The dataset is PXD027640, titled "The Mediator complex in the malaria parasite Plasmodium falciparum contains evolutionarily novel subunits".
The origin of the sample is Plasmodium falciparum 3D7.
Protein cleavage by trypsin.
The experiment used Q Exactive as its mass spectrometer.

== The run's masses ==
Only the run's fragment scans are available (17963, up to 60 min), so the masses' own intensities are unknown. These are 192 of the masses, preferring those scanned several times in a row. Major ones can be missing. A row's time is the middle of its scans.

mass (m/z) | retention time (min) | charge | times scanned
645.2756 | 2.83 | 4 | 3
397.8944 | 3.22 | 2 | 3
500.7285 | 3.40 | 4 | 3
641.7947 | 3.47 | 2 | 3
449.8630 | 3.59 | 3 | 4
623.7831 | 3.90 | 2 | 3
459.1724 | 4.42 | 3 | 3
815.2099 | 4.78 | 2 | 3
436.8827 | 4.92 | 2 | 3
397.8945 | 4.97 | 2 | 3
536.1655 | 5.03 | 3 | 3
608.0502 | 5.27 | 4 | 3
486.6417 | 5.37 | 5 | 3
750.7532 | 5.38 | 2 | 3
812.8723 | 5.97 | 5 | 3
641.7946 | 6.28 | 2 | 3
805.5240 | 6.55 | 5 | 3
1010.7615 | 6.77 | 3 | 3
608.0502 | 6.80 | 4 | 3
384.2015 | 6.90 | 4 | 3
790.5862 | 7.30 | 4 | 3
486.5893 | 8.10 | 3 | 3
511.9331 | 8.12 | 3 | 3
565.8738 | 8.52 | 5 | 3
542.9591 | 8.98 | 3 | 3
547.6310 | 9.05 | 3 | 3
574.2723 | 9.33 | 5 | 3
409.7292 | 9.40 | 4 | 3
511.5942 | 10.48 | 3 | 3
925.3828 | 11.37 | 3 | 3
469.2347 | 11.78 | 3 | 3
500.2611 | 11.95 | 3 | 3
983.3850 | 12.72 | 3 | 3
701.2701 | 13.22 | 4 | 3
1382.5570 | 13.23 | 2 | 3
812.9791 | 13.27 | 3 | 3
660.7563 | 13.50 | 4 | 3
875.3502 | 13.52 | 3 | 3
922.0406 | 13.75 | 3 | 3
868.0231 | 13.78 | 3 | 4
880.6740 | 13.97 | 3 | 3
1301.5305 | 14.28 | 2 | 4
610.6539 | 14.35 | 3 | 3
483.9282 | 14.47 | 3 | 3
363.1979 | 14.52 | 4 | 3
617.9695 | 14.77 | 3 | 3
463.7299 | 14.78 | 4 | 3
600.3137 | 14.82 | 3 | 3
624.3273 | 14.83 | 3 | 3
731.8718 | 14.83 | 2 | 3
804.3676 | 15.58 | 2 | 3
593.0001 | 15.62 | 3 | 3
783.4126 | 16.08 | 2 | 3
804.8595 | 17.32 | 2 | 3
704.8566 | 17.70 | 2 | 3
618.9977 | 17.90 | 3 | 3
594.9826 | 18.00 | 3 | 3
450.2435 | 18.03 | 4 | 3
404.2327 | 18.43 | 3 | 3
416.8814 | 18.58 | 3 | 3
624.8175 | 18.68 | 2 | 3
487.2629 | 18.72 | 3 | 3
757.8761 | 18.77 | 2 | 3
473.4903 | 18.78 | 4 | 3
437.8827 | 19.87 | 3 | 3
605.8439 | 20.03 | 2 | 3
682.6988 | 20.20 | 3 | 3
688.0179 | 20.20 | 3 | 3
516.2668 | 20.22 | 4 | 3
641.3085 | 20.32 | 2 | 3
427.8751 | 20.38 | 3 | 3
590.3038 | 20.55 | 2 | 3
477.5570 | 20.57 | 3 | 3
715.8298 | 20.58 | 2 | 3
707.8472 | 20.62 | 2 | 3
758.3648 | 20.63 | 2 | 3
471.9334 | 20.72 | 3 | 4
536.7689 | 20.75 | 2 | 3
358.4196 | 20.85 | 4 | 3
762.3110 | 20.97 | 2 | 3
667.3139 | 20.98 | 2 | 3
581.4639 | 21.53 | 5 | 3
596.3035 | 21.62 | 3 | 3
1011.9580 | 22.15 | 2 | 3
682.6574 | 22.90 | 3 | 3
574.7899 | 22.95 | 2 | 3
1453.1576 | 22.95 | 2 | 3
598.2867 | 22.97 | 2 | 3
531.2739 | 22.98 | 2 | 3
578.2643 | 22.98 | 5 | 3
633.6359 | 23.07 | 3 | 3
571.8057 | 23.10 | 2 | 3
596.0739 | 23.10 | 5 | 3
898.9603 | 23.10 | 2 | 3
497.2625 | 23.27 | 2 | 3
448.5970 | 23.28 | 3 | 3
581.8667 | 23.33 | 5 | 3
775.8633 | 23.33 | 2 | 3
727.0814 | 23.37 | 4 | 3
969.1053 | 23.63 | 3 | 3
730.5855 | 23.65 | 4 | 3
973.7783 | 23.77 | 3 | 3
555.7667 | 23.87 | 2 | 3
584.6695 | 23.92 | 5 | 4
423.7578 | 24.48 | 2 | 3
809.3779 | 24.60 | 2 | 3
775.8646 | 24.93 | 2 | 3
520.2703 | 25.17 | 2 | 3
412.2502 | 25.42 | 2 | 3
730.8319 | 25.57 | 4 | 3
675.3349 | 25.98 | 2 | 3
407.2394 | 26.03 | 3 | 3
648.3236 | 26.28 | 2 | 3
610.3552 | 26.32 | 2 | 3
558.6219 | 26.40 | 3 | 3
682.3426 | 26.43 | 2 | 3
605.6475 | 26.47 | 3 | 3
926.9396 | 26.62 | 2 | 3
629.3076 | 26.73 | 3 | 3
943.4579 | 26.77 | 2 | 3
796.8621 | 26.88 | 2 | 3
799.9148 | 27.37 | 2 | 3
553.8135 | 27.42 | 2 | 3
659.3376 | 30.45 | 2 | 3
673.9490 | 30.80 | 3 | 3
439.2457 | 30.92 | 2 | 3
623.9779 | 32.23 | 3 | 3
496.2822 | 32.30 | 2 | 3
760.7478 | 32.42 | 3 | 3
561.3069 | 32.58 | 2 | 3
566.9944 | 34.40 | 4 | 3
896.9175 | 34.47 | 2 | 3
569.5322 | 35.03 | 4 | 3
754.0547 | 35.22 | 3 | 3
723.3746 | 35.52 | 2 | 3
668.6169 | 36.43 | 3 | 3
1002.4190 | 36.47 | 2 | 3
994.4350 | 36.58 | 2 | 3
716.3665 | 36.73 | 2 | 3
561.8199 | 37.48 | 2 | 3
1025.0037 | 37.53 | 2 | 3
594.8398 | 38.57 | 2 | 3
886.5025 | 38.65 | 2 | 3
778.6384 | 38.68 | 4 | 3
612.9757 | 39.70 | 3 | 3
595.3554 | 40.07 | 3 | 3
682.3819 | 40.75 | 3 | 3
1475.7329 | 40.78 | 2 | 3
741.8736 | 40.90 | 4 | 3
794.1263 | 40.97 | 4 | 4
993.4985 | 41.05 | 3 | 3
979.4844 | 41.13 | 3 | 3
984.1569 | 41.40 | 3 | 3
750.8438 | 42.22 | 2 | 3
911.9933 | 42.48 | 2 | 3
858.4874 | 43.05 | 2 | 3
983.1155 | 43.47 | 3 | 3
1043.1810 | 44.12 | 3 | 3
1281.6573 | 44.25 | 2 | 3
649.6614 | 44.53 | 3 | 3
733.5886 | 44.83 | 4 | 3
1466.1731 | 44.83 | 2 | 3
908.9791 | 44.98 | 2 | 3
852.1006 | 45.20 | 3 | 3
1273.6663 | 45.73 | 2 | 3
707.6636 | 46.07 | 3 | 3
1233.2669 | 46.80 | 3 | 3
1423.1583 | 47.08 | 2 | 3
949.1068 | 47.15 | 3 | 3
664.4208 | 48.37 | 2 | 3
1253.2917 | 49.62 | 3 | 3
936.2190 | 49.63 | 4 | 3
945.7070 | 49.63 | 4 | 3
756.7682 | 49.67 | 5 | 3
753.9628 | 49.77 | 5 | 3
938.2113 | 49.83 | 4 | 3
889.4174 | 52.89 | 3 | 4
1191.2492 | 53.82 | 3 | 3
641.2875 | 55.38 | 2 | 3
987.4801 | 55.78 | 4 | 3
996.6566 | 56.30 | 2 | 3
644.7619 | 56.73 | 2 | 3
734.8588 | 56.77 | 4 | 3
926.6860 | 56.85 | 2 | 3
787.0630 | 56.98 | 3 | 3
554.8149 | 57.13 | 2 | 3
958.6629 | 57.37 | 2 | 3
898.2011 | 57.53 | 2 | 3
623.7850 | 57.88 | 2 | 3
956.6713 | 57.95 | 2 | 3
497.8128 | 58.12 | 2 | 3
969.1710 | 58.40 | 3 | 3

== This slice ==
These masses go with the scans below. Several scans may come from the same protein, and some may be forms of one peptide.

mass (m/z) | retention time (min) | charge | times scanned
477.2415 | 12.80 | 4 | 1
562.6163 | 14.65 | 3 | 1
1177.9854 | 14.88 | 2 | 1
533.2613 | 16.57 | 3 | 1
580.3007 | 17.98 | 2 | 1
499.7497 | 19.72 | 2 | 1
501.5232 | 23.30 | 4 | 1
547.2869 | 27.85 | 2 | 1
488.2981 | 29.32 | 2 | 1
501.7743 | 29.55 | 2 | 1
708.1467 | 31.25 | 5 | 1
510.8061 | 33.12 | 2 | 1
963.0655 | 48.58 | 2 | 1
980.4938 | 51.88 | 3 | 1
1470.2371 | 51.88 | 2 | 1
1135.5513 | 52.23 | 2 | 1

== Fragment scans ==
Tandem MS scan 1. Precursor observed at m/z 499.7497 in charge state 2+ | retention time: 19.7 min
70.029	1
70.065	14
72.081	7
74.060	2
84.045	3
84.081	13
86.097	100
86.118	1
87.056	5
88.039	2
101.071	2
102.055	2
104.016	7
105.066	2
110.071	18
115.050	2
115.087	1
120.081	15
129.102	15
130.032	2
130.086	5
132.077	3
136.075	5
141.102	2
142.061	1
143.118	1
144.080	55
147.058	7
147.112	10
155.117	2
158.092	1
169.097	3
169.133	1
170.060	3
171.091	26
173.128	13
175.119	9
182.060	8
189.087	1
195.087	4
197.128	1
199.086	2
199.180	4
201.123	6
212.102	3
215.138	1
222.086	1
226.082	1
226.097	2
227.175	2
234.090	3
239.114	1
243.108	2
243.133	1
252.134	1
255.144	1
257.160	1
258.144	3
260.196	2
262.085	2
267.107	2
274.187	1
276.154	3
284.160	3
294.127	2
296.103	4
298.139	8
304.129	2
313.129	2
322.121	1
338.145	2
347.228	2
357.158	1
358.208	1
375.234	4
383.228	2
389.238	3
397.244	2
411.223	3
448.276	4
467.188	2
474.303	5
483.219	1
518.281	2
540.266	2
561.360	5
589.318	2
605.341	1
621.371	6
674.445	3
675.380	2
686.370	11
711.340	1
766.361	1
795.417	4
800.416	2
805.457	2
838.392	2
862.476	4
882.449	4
Explained peaks: none made
Proposed peptide: unidentified

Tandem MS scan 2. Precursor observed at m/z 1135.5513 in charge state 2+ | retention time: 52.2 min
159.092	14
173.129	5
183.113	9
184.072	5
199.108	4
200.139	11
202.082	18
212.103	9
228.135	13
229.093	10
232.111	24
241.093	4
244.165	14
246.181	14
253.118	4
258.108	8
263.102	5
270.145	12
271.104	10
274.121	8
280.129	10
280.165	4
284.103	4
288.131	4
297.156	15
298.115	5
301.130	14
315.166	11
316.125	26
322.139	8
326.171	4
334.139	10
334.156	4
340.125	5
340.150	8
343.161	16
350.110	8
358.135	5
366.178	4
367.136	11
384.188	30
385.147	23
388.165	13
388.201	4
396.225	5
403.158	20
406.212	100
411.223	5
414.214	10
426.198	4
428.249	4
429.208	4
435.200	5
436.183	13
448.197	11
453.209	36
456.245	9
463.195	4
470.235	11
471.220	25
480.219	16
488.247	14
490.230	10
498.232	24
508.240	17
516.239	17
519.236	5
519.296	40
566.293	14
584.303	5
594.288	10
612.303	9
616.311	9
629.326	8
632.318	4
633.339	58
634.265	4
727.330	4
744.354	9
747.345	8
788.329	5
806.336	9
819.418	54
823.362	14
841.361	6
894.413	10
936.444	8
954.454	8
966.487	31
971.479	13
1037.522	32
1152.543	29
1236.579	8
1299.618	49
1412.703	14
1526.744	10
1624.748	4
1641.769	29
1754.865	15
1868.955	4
Explained peaks: immonium W at 159.092, b3-18 at 184.072, NL-28 internal at 200.139, b3 at 202.082, NL internal at 228.135, GGN internal at 229.093, y2 at 246.181, FD internal at 263.102, IC(+57.02) internal at 274.121, a4 at 288.131, NSL-18 internal at 297.156, b4-18 at 298.115, WN internal at 301.130, NSL internal at 315.166, b4 at 316.125, FDA internal at 334.139, FW internal at 334.156, LDN internal at 343.161, b5-18 at 385.147, NIC(+57.02) internal at 388.165, y3-18 at 388.201, b5 at 403.158, y3 at 406.212, WNI internal at 414.214, NSLL internal at 428.249, FWN internal at 448.197, LLDN internal at 456.245, a6 at 488.247, DNLF internal at 490.230, b6-18 at 498.232, b6 at 516.239, AFWN internal at 519.236, y4 at 519.296, b7-17 at 612.303, y5-17 at 616.311, b7 at 629.326, y5 at 633.339, b8-17 at 727.330, b8 at 744.354, y6 at 819.418, b9-17 at 841.361, b10-17 at 954.454, y7 at 966.487, b10 at 971.479, y8 at 1037.522, y9 at 1152.543, y10 at 1299.618, y11 at 1412.703, y12 at 1526.744, y13-17 at 1624.748, y13 at 1641.769, y14 at 1754.865
Proposed peptide: SGGNSLLDNLFDAFWNIC(+57.02)VK
Posterior probability: 0.99

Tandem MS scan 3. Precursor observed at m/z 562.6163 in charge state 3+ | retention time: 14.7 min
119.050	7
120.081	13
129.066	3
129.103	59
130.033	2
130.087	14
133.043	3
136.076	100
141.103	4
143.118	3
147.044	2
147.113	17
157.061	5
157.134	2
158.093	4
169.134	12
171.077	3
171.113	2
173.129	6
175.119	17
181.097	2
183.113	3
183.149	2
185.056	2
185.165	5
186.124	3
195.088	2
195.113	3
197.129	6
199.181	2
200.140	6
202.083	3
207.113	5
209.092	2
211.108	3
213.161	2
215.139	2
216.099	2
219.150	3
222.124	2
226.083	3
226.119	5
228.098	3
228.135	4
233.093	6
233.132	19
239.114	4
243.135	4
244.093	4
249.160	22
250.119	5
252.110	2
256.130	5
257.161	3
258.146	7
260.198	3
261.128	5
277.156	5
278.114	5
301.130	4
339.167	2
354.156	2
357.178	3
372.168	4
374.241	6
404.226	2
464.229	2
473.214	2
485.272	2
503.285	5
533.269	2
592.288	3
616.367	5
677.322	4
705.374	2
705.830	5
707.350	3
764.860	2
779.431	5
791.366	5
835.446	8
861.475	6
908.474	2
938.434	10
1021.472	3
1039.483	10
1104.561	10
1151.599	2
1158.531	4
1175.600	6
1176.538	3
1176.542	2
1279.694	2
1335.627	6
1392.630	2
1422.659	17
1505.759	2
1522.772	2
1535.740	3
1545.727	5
Explained peaks: y1-18 at 129.103, y1-17 at 130.087, immonium Y at 136.076, y1 at 147.113, a2 at 250.119, y2 at 260.198, b2 at 278.114, LEN-18 internal at 339.167, LEN internal at 357.178, y3 at 374.241, y4-18 at 485.272, y4 at 503.285, b9^2+ at 592.288, y5 at 616.367, y6 at 779.431, y7 at 908.474, y9 at 1151.599, y10 at 1279.694, y12-17 at 1505.759, y12 at 1522.772
Proposed peptide: YNEKDKEYLENLK
Posterior probability: 0.99
Looks chimeric with: M(+15.99)LSC(+57.02)AGADRLQTGMR [z=3] - y1 at 175.119, b2 at 261.128, y4 at 464.229, y6 at 705.374, y7 at 861.475, y10 at 1104.561, y11 at 1175.600, y12 at 1335.627, y13 at 1422.659, y14 at 1535.740

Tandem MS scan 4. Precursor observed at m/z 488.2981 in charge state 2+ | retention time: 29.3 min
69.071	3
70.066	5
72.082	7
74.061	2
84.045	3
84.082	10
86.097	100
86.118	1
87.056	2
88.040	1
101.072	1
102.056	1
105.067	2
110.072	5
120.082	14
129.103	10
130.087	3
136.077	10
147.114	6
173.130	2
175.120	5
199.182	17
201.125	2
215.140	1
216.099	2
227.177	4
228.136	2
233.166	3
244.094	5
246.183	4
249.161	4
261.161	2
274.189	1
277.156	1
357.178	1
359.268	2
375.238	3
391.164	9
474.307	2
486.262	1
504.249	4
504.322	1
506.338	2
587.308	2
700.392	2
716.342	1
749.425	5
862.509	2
Explained peaks: immonium V at 72.082, immonium E-18 at 84.045, immonium K-17 at 84.082, immonium L/I at 86.097, immonium N at 87.056, immonium E at 102.056, immonium F at 120.082, y1-18 at 129.103, y1-17 at 130.087, y1 at 147.114, a2 at 199.182, NE-28 internal at 216.099, b2 at 227.177, LN internal at 228.136, FI-28 internal at 233.166, NE internal at 244.094, y2 at 246.183, FI internal at 261.161, LNE internal at 357.178, y3 at 359.268, NEF internal at 391.164, LNEF internal at 504.249, y4 at 506.338, y6 at 749.425, y7 at 862.509
Proposed peptide: ILNEFIVK
Posterior probability: 0.99

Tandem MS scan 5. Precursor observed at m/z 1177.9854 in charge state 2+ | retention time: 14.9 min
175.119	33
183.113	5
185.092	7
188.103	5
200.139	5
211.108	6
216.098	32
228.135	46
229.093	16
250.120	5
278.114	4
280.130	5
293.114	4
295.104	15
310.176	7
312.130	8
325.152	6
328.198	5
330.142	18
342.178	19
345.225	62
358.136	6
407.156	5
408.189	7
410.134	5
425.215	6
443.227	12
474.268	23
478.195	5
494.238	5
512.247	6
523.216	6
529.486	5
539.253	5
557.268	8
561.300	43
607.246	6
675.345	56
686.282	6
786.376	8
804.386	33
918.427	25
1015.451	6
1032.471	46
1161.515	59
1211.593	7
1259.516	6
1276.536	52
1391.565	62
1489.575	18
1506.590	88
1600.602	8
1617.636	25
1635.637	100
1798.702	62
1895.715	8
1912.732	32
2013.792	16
Explained peaks: y1 at 175.119, NT-28 internal at 188.103, a2 at 200.139, b2-17 at 211.108, NT internal at 216.098, b2 at 228.135, NN internal at 229.093, NY-28 internal at 250.120, NY internal at 278.114, YE internal at 293.114, NNT-18 internal at 312.130, b3-17 at 325.152, y3-17 at 328.198, NNT internal at 330.142, b3 at 342.178, y3 at 345.225, ENN internal at 358.136, NYE internal at 407.156, b4-18 at 425.215, b4 at 443.227, y4 at 474.268, b5-18 at 539.253, b5 at 557.268, y5 at 561.300, y6 at 675.345, y7-18 at 786.376, y7 at 804.386, y8 at 918.427, y9-17 at 1015.451, y9 at 1032.471, y10 at 1161.515, y11-17 at 1259.516, y11 at 1276.536, y12 at 1391.565, y13-17 at 1489.575, y13 at 1506.590, y14-18 at 1617.636, y14 at 1635.637, y15 at 1798.702, y16-17 at 1895.715, y16 at 1912.732, y17 at 2013.792
Proposed peptide: LNNTNYEDDDENNENSEGIR
Posterior probability: 0.99

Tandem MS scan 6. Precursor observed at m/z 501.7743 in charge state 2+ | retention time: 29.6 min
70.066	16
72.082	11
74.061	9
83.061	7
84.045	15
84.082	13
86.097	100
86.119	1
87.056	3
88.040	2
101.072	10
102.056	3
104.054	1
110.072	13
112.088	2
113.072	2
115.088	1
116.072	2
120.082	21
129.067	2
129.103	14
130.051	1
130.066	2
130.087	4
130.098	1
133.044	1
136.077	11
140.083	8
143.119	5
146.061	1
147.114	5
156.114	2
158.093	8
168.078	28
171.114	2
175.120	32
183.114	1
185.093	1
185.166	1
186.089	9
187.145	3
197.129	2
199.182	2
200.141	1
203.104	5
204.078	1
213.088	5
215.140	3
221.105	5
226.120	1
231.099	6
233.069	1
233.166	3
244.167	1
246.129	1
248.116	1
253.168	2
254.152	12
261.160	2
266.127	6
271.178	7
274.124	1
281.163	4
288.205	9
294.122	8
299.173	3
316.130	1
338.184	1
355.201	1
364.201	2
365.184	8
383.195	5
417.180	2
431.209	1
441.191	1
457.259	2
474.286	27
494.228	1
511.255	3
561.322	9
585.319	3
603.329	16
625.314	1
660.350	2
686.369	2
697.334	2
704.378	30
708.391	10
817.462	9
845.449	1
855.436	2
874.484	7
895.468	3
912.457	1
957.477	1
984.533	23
Explained peaks: immonium T at 74.061, immonium E-18 at 84.045, immonium L/I at 86.097, a1 at 101.072, immonium E at 102.056, immonium R-17 at 112.088, GI-28 internal at 143.119, a2 at 158.093, b2-18 at 168.078, GI internal at 171.114, y1 at 175.120, b2 at 186.089, IT-28 internal at 187.145, IT-18 internal at 197.129, TE-28 internal at 203.104, TE-18 internal at 213.088, IT internal at 215.140, TE internal at 231.099, a3 at 271.178, b3-18 at 281.163, y2 at 288.205, b3 at 299.173, EW internal at 316.130, b4-17 at 383.195, TEW internal at 417.180, y3-17 at 457.259, y3 at 474.286, b5-18 at 511.255, y4-18 at 585.319, y4 at 603.329, y5-18 at 686.369, b6-18 at 697.334, y5 at 704.378, y6 at 817.462, y7 at 874.484
Proposed peptide: QGITEWIR
Posterior probability: 0.99

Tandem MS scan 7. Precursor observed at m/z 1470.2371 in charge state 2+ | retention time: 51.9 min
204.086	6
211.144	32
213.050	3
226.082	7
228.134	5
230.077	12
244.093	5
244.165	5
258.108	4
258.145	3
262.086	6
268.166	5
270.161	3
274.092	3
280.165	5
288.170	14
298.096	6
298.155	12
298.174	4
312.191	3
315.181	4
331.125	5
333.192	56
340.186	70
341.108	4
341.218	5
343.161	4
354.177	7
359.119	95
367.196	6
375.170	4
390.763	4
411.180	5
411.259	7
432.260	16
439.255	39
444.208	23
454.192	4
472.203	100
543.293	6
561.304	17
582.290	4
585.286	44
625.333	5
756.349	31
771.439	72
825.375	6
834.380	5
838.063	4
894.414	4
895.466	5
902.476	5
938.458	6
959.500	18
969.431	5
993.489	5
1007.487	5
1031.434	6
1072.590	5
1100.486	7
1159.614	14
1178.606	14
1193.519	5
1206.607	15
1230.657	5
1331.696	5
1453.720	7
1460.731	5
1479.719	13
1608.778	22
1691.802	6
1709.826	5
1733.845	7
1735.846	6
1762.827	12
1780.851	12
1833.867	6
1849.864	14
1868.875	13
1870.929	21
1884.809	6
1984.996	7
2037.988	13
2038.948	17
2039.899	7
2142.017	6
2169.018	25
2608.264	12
Explained peaks: PL internal at 211.144, b2-18 at 226.082, IN internal at 228.134, ND internal at 230.077, b2 at 244.093, GSI internal at 258.145, HC(+57.02) internal at 298.096, y2-18 at 315.181, a3 at 331.125, y2 at 333.192, PLE internal at 340.186, b3-18 at 341.108, LIN internal at 341.218, NDL internal at 343.161, b3 at 359.119, LHC(+57.02) internal at 411.180, y3 at 432.260, PLEV internal at 439.255, a4 at 444.208, b4-18 at 454.192, b4 at 472.203, y4-18 at 543.293, y4 at 561.304, b5 at 585.286, PLEVW internal at 625.333, b7 at 756.349, y6 at 771.439, b8-18 at 825.375, y7 at 902.476, b9-18 at 938.458, y8 at 959.500, y9 at 1072.590, y10 at 1159.614, b11 at 1206.607, y11 at 1230.657, y12 at 1331.696, y13 at 1460.731, b13 at 1479.719, b14 at 1608.778, b15-18 at 1691.802, b15 at 1709.826, y15 at 1733.845, b16-18 at 1762.827, b16 at 1780.851, b17-18 at 1849.864, y16 at 1870.929, b19 at 2037.988, b20 at 2169.018
Proposed peptide: (+42.01)-SNDLINGSILHC(+57.02)LETASLGMPLEVWK
Posterior probability: 0.99

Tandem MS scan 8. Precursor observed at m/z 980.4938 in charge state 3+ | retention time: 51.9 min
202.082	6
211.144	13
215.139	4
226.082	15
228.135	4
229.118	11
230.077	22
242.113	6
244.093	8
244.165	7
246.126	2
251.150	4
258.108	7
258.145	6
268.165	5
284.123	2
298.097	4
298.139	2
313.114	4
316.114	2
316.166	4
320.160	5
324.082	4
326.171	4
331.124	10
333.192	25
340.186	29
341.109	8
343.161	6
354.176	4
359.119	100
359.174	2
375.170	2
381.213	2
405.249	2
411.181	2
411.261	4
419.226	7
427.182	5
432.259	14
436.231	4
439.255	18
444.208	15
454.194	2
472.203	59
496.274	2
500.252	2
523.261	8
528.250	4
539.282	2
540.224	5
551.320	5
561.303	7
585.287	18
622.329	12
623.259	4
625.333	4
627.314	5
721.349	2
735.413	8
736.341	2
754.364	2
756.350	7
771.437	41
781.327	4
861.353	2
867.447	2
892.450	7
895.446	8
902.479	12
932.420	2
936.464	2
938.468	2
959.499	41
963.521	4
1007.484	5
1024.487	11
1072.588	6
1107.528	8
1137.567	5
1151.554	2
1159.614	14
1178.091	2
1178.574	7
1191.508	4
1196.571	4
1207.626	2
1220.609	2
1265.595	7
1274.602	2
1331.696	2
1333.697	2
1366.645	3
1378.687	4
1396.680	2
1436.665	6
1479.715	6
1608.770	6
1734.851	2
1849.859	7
Same neutral mass as scan 7, in a different charge state and at about the same time. Shared peaks include that scan's y3, y4, y6, y7, y8, y9, y10 and y12.
Explained peaks: ND-28 internal at 202.082, PL internal at 211.144, b2-18 at 226.082, IN internal at 228.135, DL internal at 229.118, ND internal at 230.077, b2 at 244.093, LH internal at 251.150, GSI internal at 258.145, HC(+57.02) internal at 298.097, y2-17 at 316.166, a3 at 331.124, y2 at 333.192, PLE internal at 340.186, b3-18 at 341.109, NDL internal at 343.161, b3 at 359.119, LHC(+57.02) internal at 411.181, y3 at 432.259, PLEV internal at 439.255, a4 at 444.208, b4-18 at 454.194, b4 at 472.203, HC(+57.02)LE internal at 540.224, y4 at 561.303, b5 at 585.287, PLEVW internal at 625.333, b7 at 756.350, y6 at 771.437, y7 at 902.479, y8 at 959.499, y9 at 1072.588, y10 at 1159.614, y21^2+ at 1178.091, y12 at 1331.696, b12 at 1366.645, b13 at 1479.715, b14 at 1608.770, b17-18 at 1849.859
Proposed peptide: (+42.01)-SNDLINGSILHC(+57.02)LETASLGMPLEVWK
Posterior probability: 0.99

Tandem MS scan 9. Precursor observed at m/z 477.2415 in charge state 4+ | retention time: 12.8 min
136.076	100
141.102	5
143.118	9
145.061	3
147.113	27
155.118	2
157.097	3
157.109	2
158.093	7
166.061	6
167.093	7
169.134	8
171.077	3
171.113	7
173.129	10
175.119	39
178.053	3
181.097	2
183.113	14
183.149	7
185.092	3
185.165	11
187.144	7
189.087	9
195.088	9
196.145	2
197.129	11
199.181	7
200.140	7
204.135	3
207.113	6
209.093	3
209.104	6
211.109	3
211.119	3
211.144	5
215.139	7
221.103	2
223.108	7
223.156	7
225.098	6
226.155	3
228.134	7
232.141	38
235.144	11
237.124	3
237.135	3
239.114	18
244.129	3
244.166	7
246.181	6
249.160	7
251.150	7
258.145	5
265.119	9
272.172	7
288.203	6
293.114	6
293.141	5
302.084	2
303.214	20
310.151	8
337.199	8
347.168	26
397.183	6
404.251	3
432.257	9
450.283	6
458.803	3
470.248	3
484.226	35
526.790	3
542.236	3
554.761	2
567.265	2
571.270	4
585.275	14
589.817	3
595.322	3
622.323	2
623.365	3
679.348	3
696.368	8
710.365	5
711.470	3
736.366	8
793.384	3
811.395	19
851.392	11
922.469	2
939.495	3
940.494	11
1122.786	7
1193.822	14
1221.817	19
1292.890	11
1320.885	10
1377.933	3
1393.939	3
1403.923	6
Explained peaks: immonium Y at 136.076, y1-18 at 157.109, y1-17 at 158.093, y1 at 175.119, a2 at 211.119, b2-18 at 221.103, b2 at 239.114, y2 at 303.214, b3 at 310.151, b4 at 397.183, y3 at 432.257, y7^2+ at 470.248, y8^2+ at 526.790, b5-18 at 542.236, y4 at 595.322, y5-17 at 679.348, y5 at 696.368, y6-18 at 793.384, y6 at 811.395, y7-17 at 922.469, y7 at 939.495, y7 isotope at 940.494
Proposed peptide: THASYEYIKDTYEKR at M+2
Posterior probability: 0.90

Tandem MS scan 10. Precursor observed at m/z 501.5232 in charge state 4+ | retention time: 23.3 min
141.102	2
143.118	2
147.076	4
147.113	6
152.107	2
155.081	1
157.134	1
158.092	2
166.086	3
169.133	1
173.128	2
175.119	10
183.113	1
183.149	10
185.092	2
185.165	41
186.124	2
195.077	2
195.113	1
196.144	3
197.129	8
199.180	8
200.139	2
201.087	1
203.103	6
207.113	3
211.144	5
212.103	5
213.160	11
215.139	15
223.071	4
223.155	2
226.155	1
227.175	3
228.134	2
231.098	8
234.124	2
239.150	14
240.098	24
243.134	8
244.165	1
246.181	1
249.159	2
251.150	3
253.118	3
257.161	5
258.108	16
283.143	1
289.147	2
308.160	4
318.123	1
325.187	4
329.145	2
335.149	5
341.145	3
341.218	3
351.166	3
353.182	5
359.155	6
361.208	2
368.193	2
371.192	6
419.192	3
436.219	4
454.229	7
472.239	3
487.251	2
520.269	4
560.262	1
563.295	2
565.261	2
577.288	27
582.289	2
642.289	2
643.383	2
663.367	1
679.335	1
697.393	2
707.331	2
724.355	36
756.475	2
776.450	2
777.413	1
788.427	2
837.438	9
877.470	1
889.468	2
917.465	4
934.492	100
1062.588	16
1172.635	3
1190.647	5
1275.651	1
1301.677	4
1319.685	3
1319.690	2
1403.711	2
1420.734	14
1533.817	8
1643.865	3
Explained peaks: none made
Proposed peptide: none found

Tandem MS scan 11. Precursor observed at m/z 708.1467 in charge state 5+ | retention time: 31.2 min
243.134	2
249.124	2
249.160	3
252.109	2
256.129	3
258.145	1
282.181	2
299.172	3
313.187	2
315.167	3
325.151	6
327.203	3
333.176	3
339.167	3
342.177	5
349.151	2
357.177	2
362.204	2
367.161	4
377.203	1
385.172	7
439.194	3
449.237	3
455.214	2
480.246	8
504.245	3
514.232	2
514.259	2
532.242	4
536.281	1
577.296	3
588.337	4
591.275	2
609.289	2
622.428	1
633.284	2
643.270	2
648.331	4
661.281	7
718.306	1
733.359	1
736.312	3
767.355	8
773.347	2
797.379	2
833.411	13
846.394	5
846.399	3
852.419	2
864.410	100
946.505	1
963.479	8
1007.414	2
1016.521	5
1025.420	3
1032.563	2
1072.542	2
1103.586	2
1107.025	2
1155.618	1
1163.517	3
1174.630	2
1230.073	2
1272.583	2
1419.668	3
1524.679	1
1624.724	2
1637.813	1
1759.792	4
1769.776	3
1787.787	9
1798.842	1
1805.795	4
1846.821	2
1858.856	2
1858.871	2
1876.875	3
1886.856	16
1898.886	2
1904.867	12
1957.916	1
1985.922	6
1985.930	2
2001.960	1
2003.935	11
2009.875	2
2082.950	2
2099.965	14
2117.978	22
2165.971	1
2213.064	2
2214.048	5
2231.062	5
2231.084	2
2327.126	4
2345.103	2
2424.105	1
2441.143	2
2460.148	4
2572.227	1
Explained peaks: none made
Proposed peptide: no reliable match

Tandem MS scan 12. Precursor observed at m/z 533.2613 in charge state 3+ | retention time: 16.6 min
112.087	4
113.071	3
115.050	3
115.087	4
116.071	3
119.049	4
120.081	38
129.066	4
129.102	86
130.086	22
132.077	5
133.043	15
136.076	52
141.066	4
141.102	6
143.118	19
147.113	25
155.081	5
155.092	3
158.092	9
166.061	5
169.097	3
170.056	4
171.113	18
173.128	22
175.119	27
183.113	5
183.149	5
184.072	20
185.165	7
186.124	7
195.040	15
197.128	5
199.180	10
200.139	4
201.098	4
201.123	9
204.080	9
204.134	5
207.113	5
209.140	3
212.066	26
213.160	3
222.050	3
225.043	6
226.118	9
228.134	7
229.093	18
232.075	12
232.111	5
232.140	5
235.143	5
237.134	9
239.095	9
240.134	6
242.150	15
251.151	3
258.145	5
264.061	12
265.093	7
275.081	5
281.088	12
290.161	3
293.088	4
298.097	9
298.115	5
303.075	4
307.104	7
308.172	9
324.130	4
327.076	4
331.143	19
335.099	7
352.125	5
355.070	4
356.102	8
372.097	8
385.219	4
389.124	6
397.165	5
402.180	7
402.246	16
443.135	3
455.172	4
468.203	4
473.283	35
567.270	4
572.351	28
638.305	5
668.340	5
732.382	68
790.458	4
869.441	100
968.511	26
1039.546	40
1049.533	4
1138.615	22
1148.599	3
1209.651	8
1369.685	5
Explained peaks: immonium R-17 at 112.087, immonium C(cam) at 133.043, y1-17 at 158.092, y1 at 175.119, a2 at 201.098, b2-17 at 212.066, VAG internal at 228.134, b2 at 229.093, y2 at 232.140, AVA internal at 242.150, AVH internal at 308.172, C(+57.02)AV internal at 331.143, b3-17 at 372.097, y4-17 at 385.219, b3 at 389.124, VHC(+57.02) internal at 397.165, C(+57.02)AVA internal at 402.180, y4 at 402.246, b4-17 at 443.135, AVHC(+57.02) internal at 468.203, y5 at 473.283, y6 at 572.351, y7 at 732.382, y8 at 869.441, y9 at 968.511, y10 at 1039.546, y11 at 1138.615, y12 at 1209.651, y13 at 1369.685
Proposed peptide: NNC(+57.02)AVAVHC(+57.02)VAGLGR
Posterior probability: 0.99

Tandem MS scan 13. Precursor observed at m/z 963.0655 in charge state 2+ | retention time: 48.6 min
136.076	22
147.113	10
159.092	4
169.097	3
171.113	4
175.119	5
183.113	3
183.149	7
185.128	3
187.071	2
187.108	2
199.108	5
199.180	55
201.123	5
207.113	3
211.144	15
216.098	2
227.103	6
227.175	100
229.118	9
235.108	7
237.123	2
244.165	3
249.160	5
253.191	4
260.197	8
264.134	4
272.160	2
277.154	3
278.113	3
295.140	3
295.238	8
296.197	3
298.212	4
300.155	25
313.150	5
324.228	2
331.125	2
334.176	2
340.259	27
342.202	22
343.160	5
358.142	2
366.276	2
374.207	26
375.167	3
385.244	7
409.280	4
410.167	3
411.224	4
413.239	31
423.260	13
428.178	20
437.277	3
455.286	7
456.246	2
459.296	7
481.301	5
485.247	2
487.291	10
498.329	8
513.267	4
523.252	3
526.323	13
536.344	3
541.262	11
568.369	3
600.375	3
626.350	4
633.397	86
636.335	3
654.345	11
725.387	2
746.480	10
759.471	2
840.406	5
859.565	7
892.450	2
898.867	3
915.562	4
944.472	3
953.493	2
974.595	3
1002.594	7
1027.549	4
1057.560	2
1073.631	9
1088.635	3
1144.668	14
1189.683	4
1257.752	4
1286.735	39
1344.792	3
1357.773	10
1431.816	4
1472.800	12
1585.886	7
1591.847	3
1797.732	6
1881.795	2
Explained peaks: immonium Y at 136.076, y1 at 147.113, AP internal at 169.097, PT-28 internal at 171.113, LP-28 internal at 183.149, DA internal at 187.071, PT internal at 199.108, a2 at 199.180, LD-28 internal at 201.123, LP internal at 211.144, TN internal at 216.098, b2 at 227.175, LD internal at 229.118, LY-28 internal at 249.160, y2 at 260.197, LY internal at 277.154, PTN-18 internal at 295.140, LDA internal at 300.155, PTN internal at 313.150, LLP internal at 324.228, TND internal at 331.125, b3 at 340.259, ILD internal at 342.202, NDL internal at 343.160, PLY internal at 374.207, ILDA internal at 413.239, y3 at 423.260, PTND internal at 428.178, LILD internal at 455.286, NDLL internal at 456.246, LPLY internal at 487.291, y4 at 536.344, PTNDL internal at 541.262, b5 at 568.369, y5 at 633.397, PTNDLL internal at 654.345, y6 at 746.480, y7 at 859.565, y8 at 974.595, y9 at 1088.635, y10 at 1189.683, y11 at 1286.735, y12 at 1357.773, y13 at 1472.800, y14 at 1585.886
Proposed peptide: ILILDAPTNDLLPLYIK
Posterior probability: 0.90

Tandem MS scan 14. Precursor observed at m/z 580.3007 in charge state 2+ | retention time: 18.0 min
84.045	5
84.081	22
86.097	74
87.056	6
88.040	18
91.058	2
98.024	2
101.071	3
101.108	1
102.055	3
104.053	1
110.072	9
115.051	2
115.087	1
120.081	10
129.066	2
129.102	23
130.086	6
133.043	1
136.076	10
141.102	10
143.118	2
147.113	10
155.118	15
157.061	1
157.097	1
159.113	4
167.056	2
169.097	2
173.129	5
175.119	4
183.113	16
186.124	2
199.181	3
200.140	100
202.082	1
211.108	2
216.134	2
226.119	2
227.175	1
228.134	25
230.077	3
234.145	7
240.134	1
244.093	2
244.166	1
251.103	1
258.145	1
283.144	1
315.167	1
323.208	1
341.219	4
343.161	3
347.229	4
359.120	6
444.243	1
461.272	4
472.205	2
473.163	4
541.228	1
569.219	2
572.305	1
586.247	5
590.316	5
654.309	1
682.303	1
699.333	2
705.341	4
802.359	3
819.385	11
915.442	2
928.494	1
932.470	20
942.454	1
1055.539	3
Explained peaks: immonium E-18 at 84.045, immonium K-17 at 84.081, immonium L/I at 86.097, a1 at 87.056, immonium D at 88.040, immonium K at 101.108, immonium E at 102.055, y1-18 at 129.102, y1-17 at 130.086, y1 at 147.113, IL-28 internal at 199.181, a2 at 200.140, ND-28 internal at 202.082, b2-17 at 211.108, y2-18 at 216.134, IL internal at 227.175, b2 at 228.134, ND internal at 230.077, y2 at 234.145, EN internal at 244.093, NLS internal at 315.167, b3-18 at 323.208, b3 at 341.219, LND internal at 343.161, y3 at 347.229, NDE internal at 359.120, y4-17 at 444.243, y4 at 461.272, LNDE internal at 472.205, NDEN internal at 473.163, y5-18 at 572.305, y5 at 590.316, b6-17 at 682.303, b6 at 699.333, y6 at 705.341, y7-17 at 802.359, y7 at 819.385, y8-17 at 915.442, y8 at 932.470
Proposed peptide: NILNDENLSK
Posterior probability: 0.99

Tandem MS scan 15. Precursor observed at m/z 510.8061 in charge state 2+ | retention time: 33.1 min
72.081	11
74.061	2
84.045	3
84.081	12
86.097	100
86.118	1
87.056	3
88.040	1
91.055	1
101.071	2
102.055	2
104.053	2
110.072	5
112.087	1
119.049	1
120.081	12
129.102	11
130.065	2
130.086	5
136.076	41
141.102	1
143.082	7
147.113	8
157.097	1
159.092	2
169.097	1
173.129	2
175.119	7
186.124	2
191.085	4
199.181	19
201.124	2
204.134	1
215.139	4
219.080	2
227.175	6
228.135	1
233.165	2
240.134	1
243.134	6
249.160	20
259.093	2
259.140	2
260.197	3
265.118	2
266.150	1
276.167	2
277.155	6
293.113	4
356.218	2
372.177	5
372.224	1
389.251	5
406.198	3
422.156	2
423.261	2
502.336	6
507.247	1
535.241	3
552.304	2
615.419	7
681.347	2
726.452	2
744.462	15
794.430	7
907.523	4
Explained peaks: immonium E-18 at 84.045, immonium K-17 at 84.081, immonium L/I at 86.097, immonium E at 102.055, y1-18 at 129.102, y1-17 at 130.086, immonium Y at 136.076, y1 at 147.113, a2 at 199.181, IE-28 internal at 215.139, b2 at 227.175, IE internal at 243.134, YI-28 internal at 249.160, EE internal at 259.093, y2 at 260.197, EY-28 internal at 265.118, YI internal at 277.155, EY internal at 293.113, IIE internal at 356.218, IEE internal at 372.177, EYI internal at 406.198, EEY internal at 422.156, y3 at 423.261, IEEY internal at 535.241, y4 at 552.304, y5 at 681.347, y6 at 794.430, y7 at 907.523
Proposed peptide: IIIEEYIK
Posterior probability: 0.90

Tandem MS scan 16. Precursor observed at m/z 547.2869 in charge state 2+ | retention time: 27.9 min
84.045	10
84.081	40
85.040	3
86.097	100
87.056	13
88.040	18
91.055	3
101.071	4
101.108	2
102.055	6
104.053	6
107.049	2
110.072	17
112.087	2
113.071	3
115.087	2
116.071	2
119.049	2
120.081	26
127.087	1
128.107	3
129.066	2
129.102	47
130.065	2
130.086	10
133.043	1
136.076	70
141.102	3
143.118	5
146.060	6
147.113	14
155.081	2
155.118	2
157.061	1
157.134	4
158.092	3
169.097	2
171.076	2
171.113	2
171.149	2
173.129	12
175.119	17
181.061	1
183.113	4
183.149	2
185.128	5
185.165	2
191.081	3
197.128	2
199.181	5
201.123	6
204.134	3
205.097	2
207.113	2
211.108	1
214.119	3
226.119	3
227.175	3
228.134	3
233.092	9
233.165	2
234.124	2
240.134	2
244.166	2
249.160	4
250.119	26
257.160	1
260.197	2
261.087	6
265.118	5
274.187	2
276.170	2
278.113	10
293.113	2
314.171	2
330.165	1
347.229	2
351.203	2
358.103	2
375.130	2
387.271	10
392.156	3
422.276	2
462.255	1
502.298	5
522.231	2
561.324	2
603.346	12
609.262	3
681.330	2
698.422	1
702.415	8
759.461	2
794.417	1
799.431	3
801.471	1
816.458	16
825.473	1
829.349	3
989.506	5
Explained peaks: immonium L/I at 86.097, a1 at 87.056, immonium D at 88.040, immonium R-17 at 112.087, immonium Y at 136.076, y1-17 at 158.092, VT-28 internal at 173.129, y1 at 175.119, VT-18 internal at 183.113, VT internal at 201.123, NV internal at 214.119, a2 at 250.119, y2-17 at 257.160, b2-17 at 261.087, y2 at 274.187, b2 at 278.113, TDL internal at 330.165, b3-17 at 375.130, y3 at 387.271, b3 at 392.156, y4 at 502.298, y5 at 603.346, y6 at 702.415, y7-17 at 799.431, y7 at 816.458
Proposed peptide: NYNVTDLVR
Posterior probability: 0.99

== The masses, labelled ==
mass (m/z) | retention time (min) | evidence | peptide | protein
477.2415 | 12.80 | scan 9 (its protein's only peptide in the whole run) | THASYEYIKDTYEKR at M+2 | TatD-like deoxyribonuclease (Q8I226) (rests on one peptide)
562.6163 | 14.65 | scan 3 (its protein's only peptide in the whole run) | YNEKDKEYLENLK | TatD-like deoxyribonuclease (Q8I226) (rests on one peptide)
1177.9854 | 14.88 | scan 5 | LNNTNYEDDDENNENSEGIR | DNA helicase (Q8IEE5)
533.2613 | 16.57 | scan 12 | NNC(+57.02)AVAVHC(+57.02)VAGLGR | Protein tyrosine phosphatase (Q8IIN1)
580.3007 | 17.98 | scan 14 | NILNDENLSK | mRNA-binding protein PUF3 (C6KT51)
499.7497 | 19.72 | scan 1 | unlabelled | -
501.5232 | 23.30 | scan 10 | unlabelled | -
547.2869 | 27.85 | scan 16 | NYNVTDLVR | Protein tyrosine phosphatase (Q8IIN1)
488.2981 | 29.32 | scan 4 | ILNEFIVK | mRNA-binding protein PUF3 (C6KT51)
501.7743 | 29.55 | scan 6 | QGITEWIR | Citrate/oxoglutarate carrier protein, putative (Q8I5H9)
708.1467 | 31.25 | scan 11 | unlabelled | -
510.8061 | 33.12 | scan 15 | IIIEEYIK | DNA helicase (Q8IEE5)
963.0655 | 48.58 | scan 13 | ILILDAPTNDLLPLYIK | Protein tyrosine phosphatase (Q8IIN1)
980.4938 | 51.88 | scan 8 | (+42.01)-SNDLINGSILHC(+57.02)LETASLGMPLEVWK | Citrate/oxoglutarate carrier protein, putative (Q8I5H9)
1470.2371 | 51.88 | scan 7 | (+42.01)-SNDLINGSILHC(+57.02)LETASLGMPLEVWK | Citrate/oxoglutarate carrier protein, putative (Q8I5H9)
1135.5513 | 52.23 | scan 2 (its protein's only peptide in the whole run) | SGGNSLLDNLFDAFWNIC(+57.02)VK | Choline/ethanolaminephosphotransferase, putative (C6KTB9) (rests on one peptide)

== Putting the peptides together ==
- Scans 3 and 9: 2 peptides of TatD-like deoxyribonuclease (PF3D7_0112000, Q8I226). These scans cover residues 218-230 and 368-382 of its 447 residues.
- Scans 4 and 14: 2 peptides of mRNA-binding protein PUF3 (PF3D7_0621300, C6KT51). These scans cover residues 129-138 and 446-453 of its 793 residues.
- Scans 5 and 15: 2 peptides of DNA helicase (PF3D7_1317100, Q8IEE5). These scans cover residues 187-206 and 849-856 of its 1005 residues.
- Scans 6, 7 and 8: 2 peptides of Citrate/oxoglutarate carrier protein, putative (PF3D7_1223800, Q8I5H9). These scans cover residues 2-27 and 160-167 of its 308 residues.
- Scans 12, 13 and 16: 3 peptides of Protein tyrosine phosphatase (PF3D7_1113100, Q8IIN1). These scans cover residues 71-87, 91-99 and 146-160 of its 218 residues.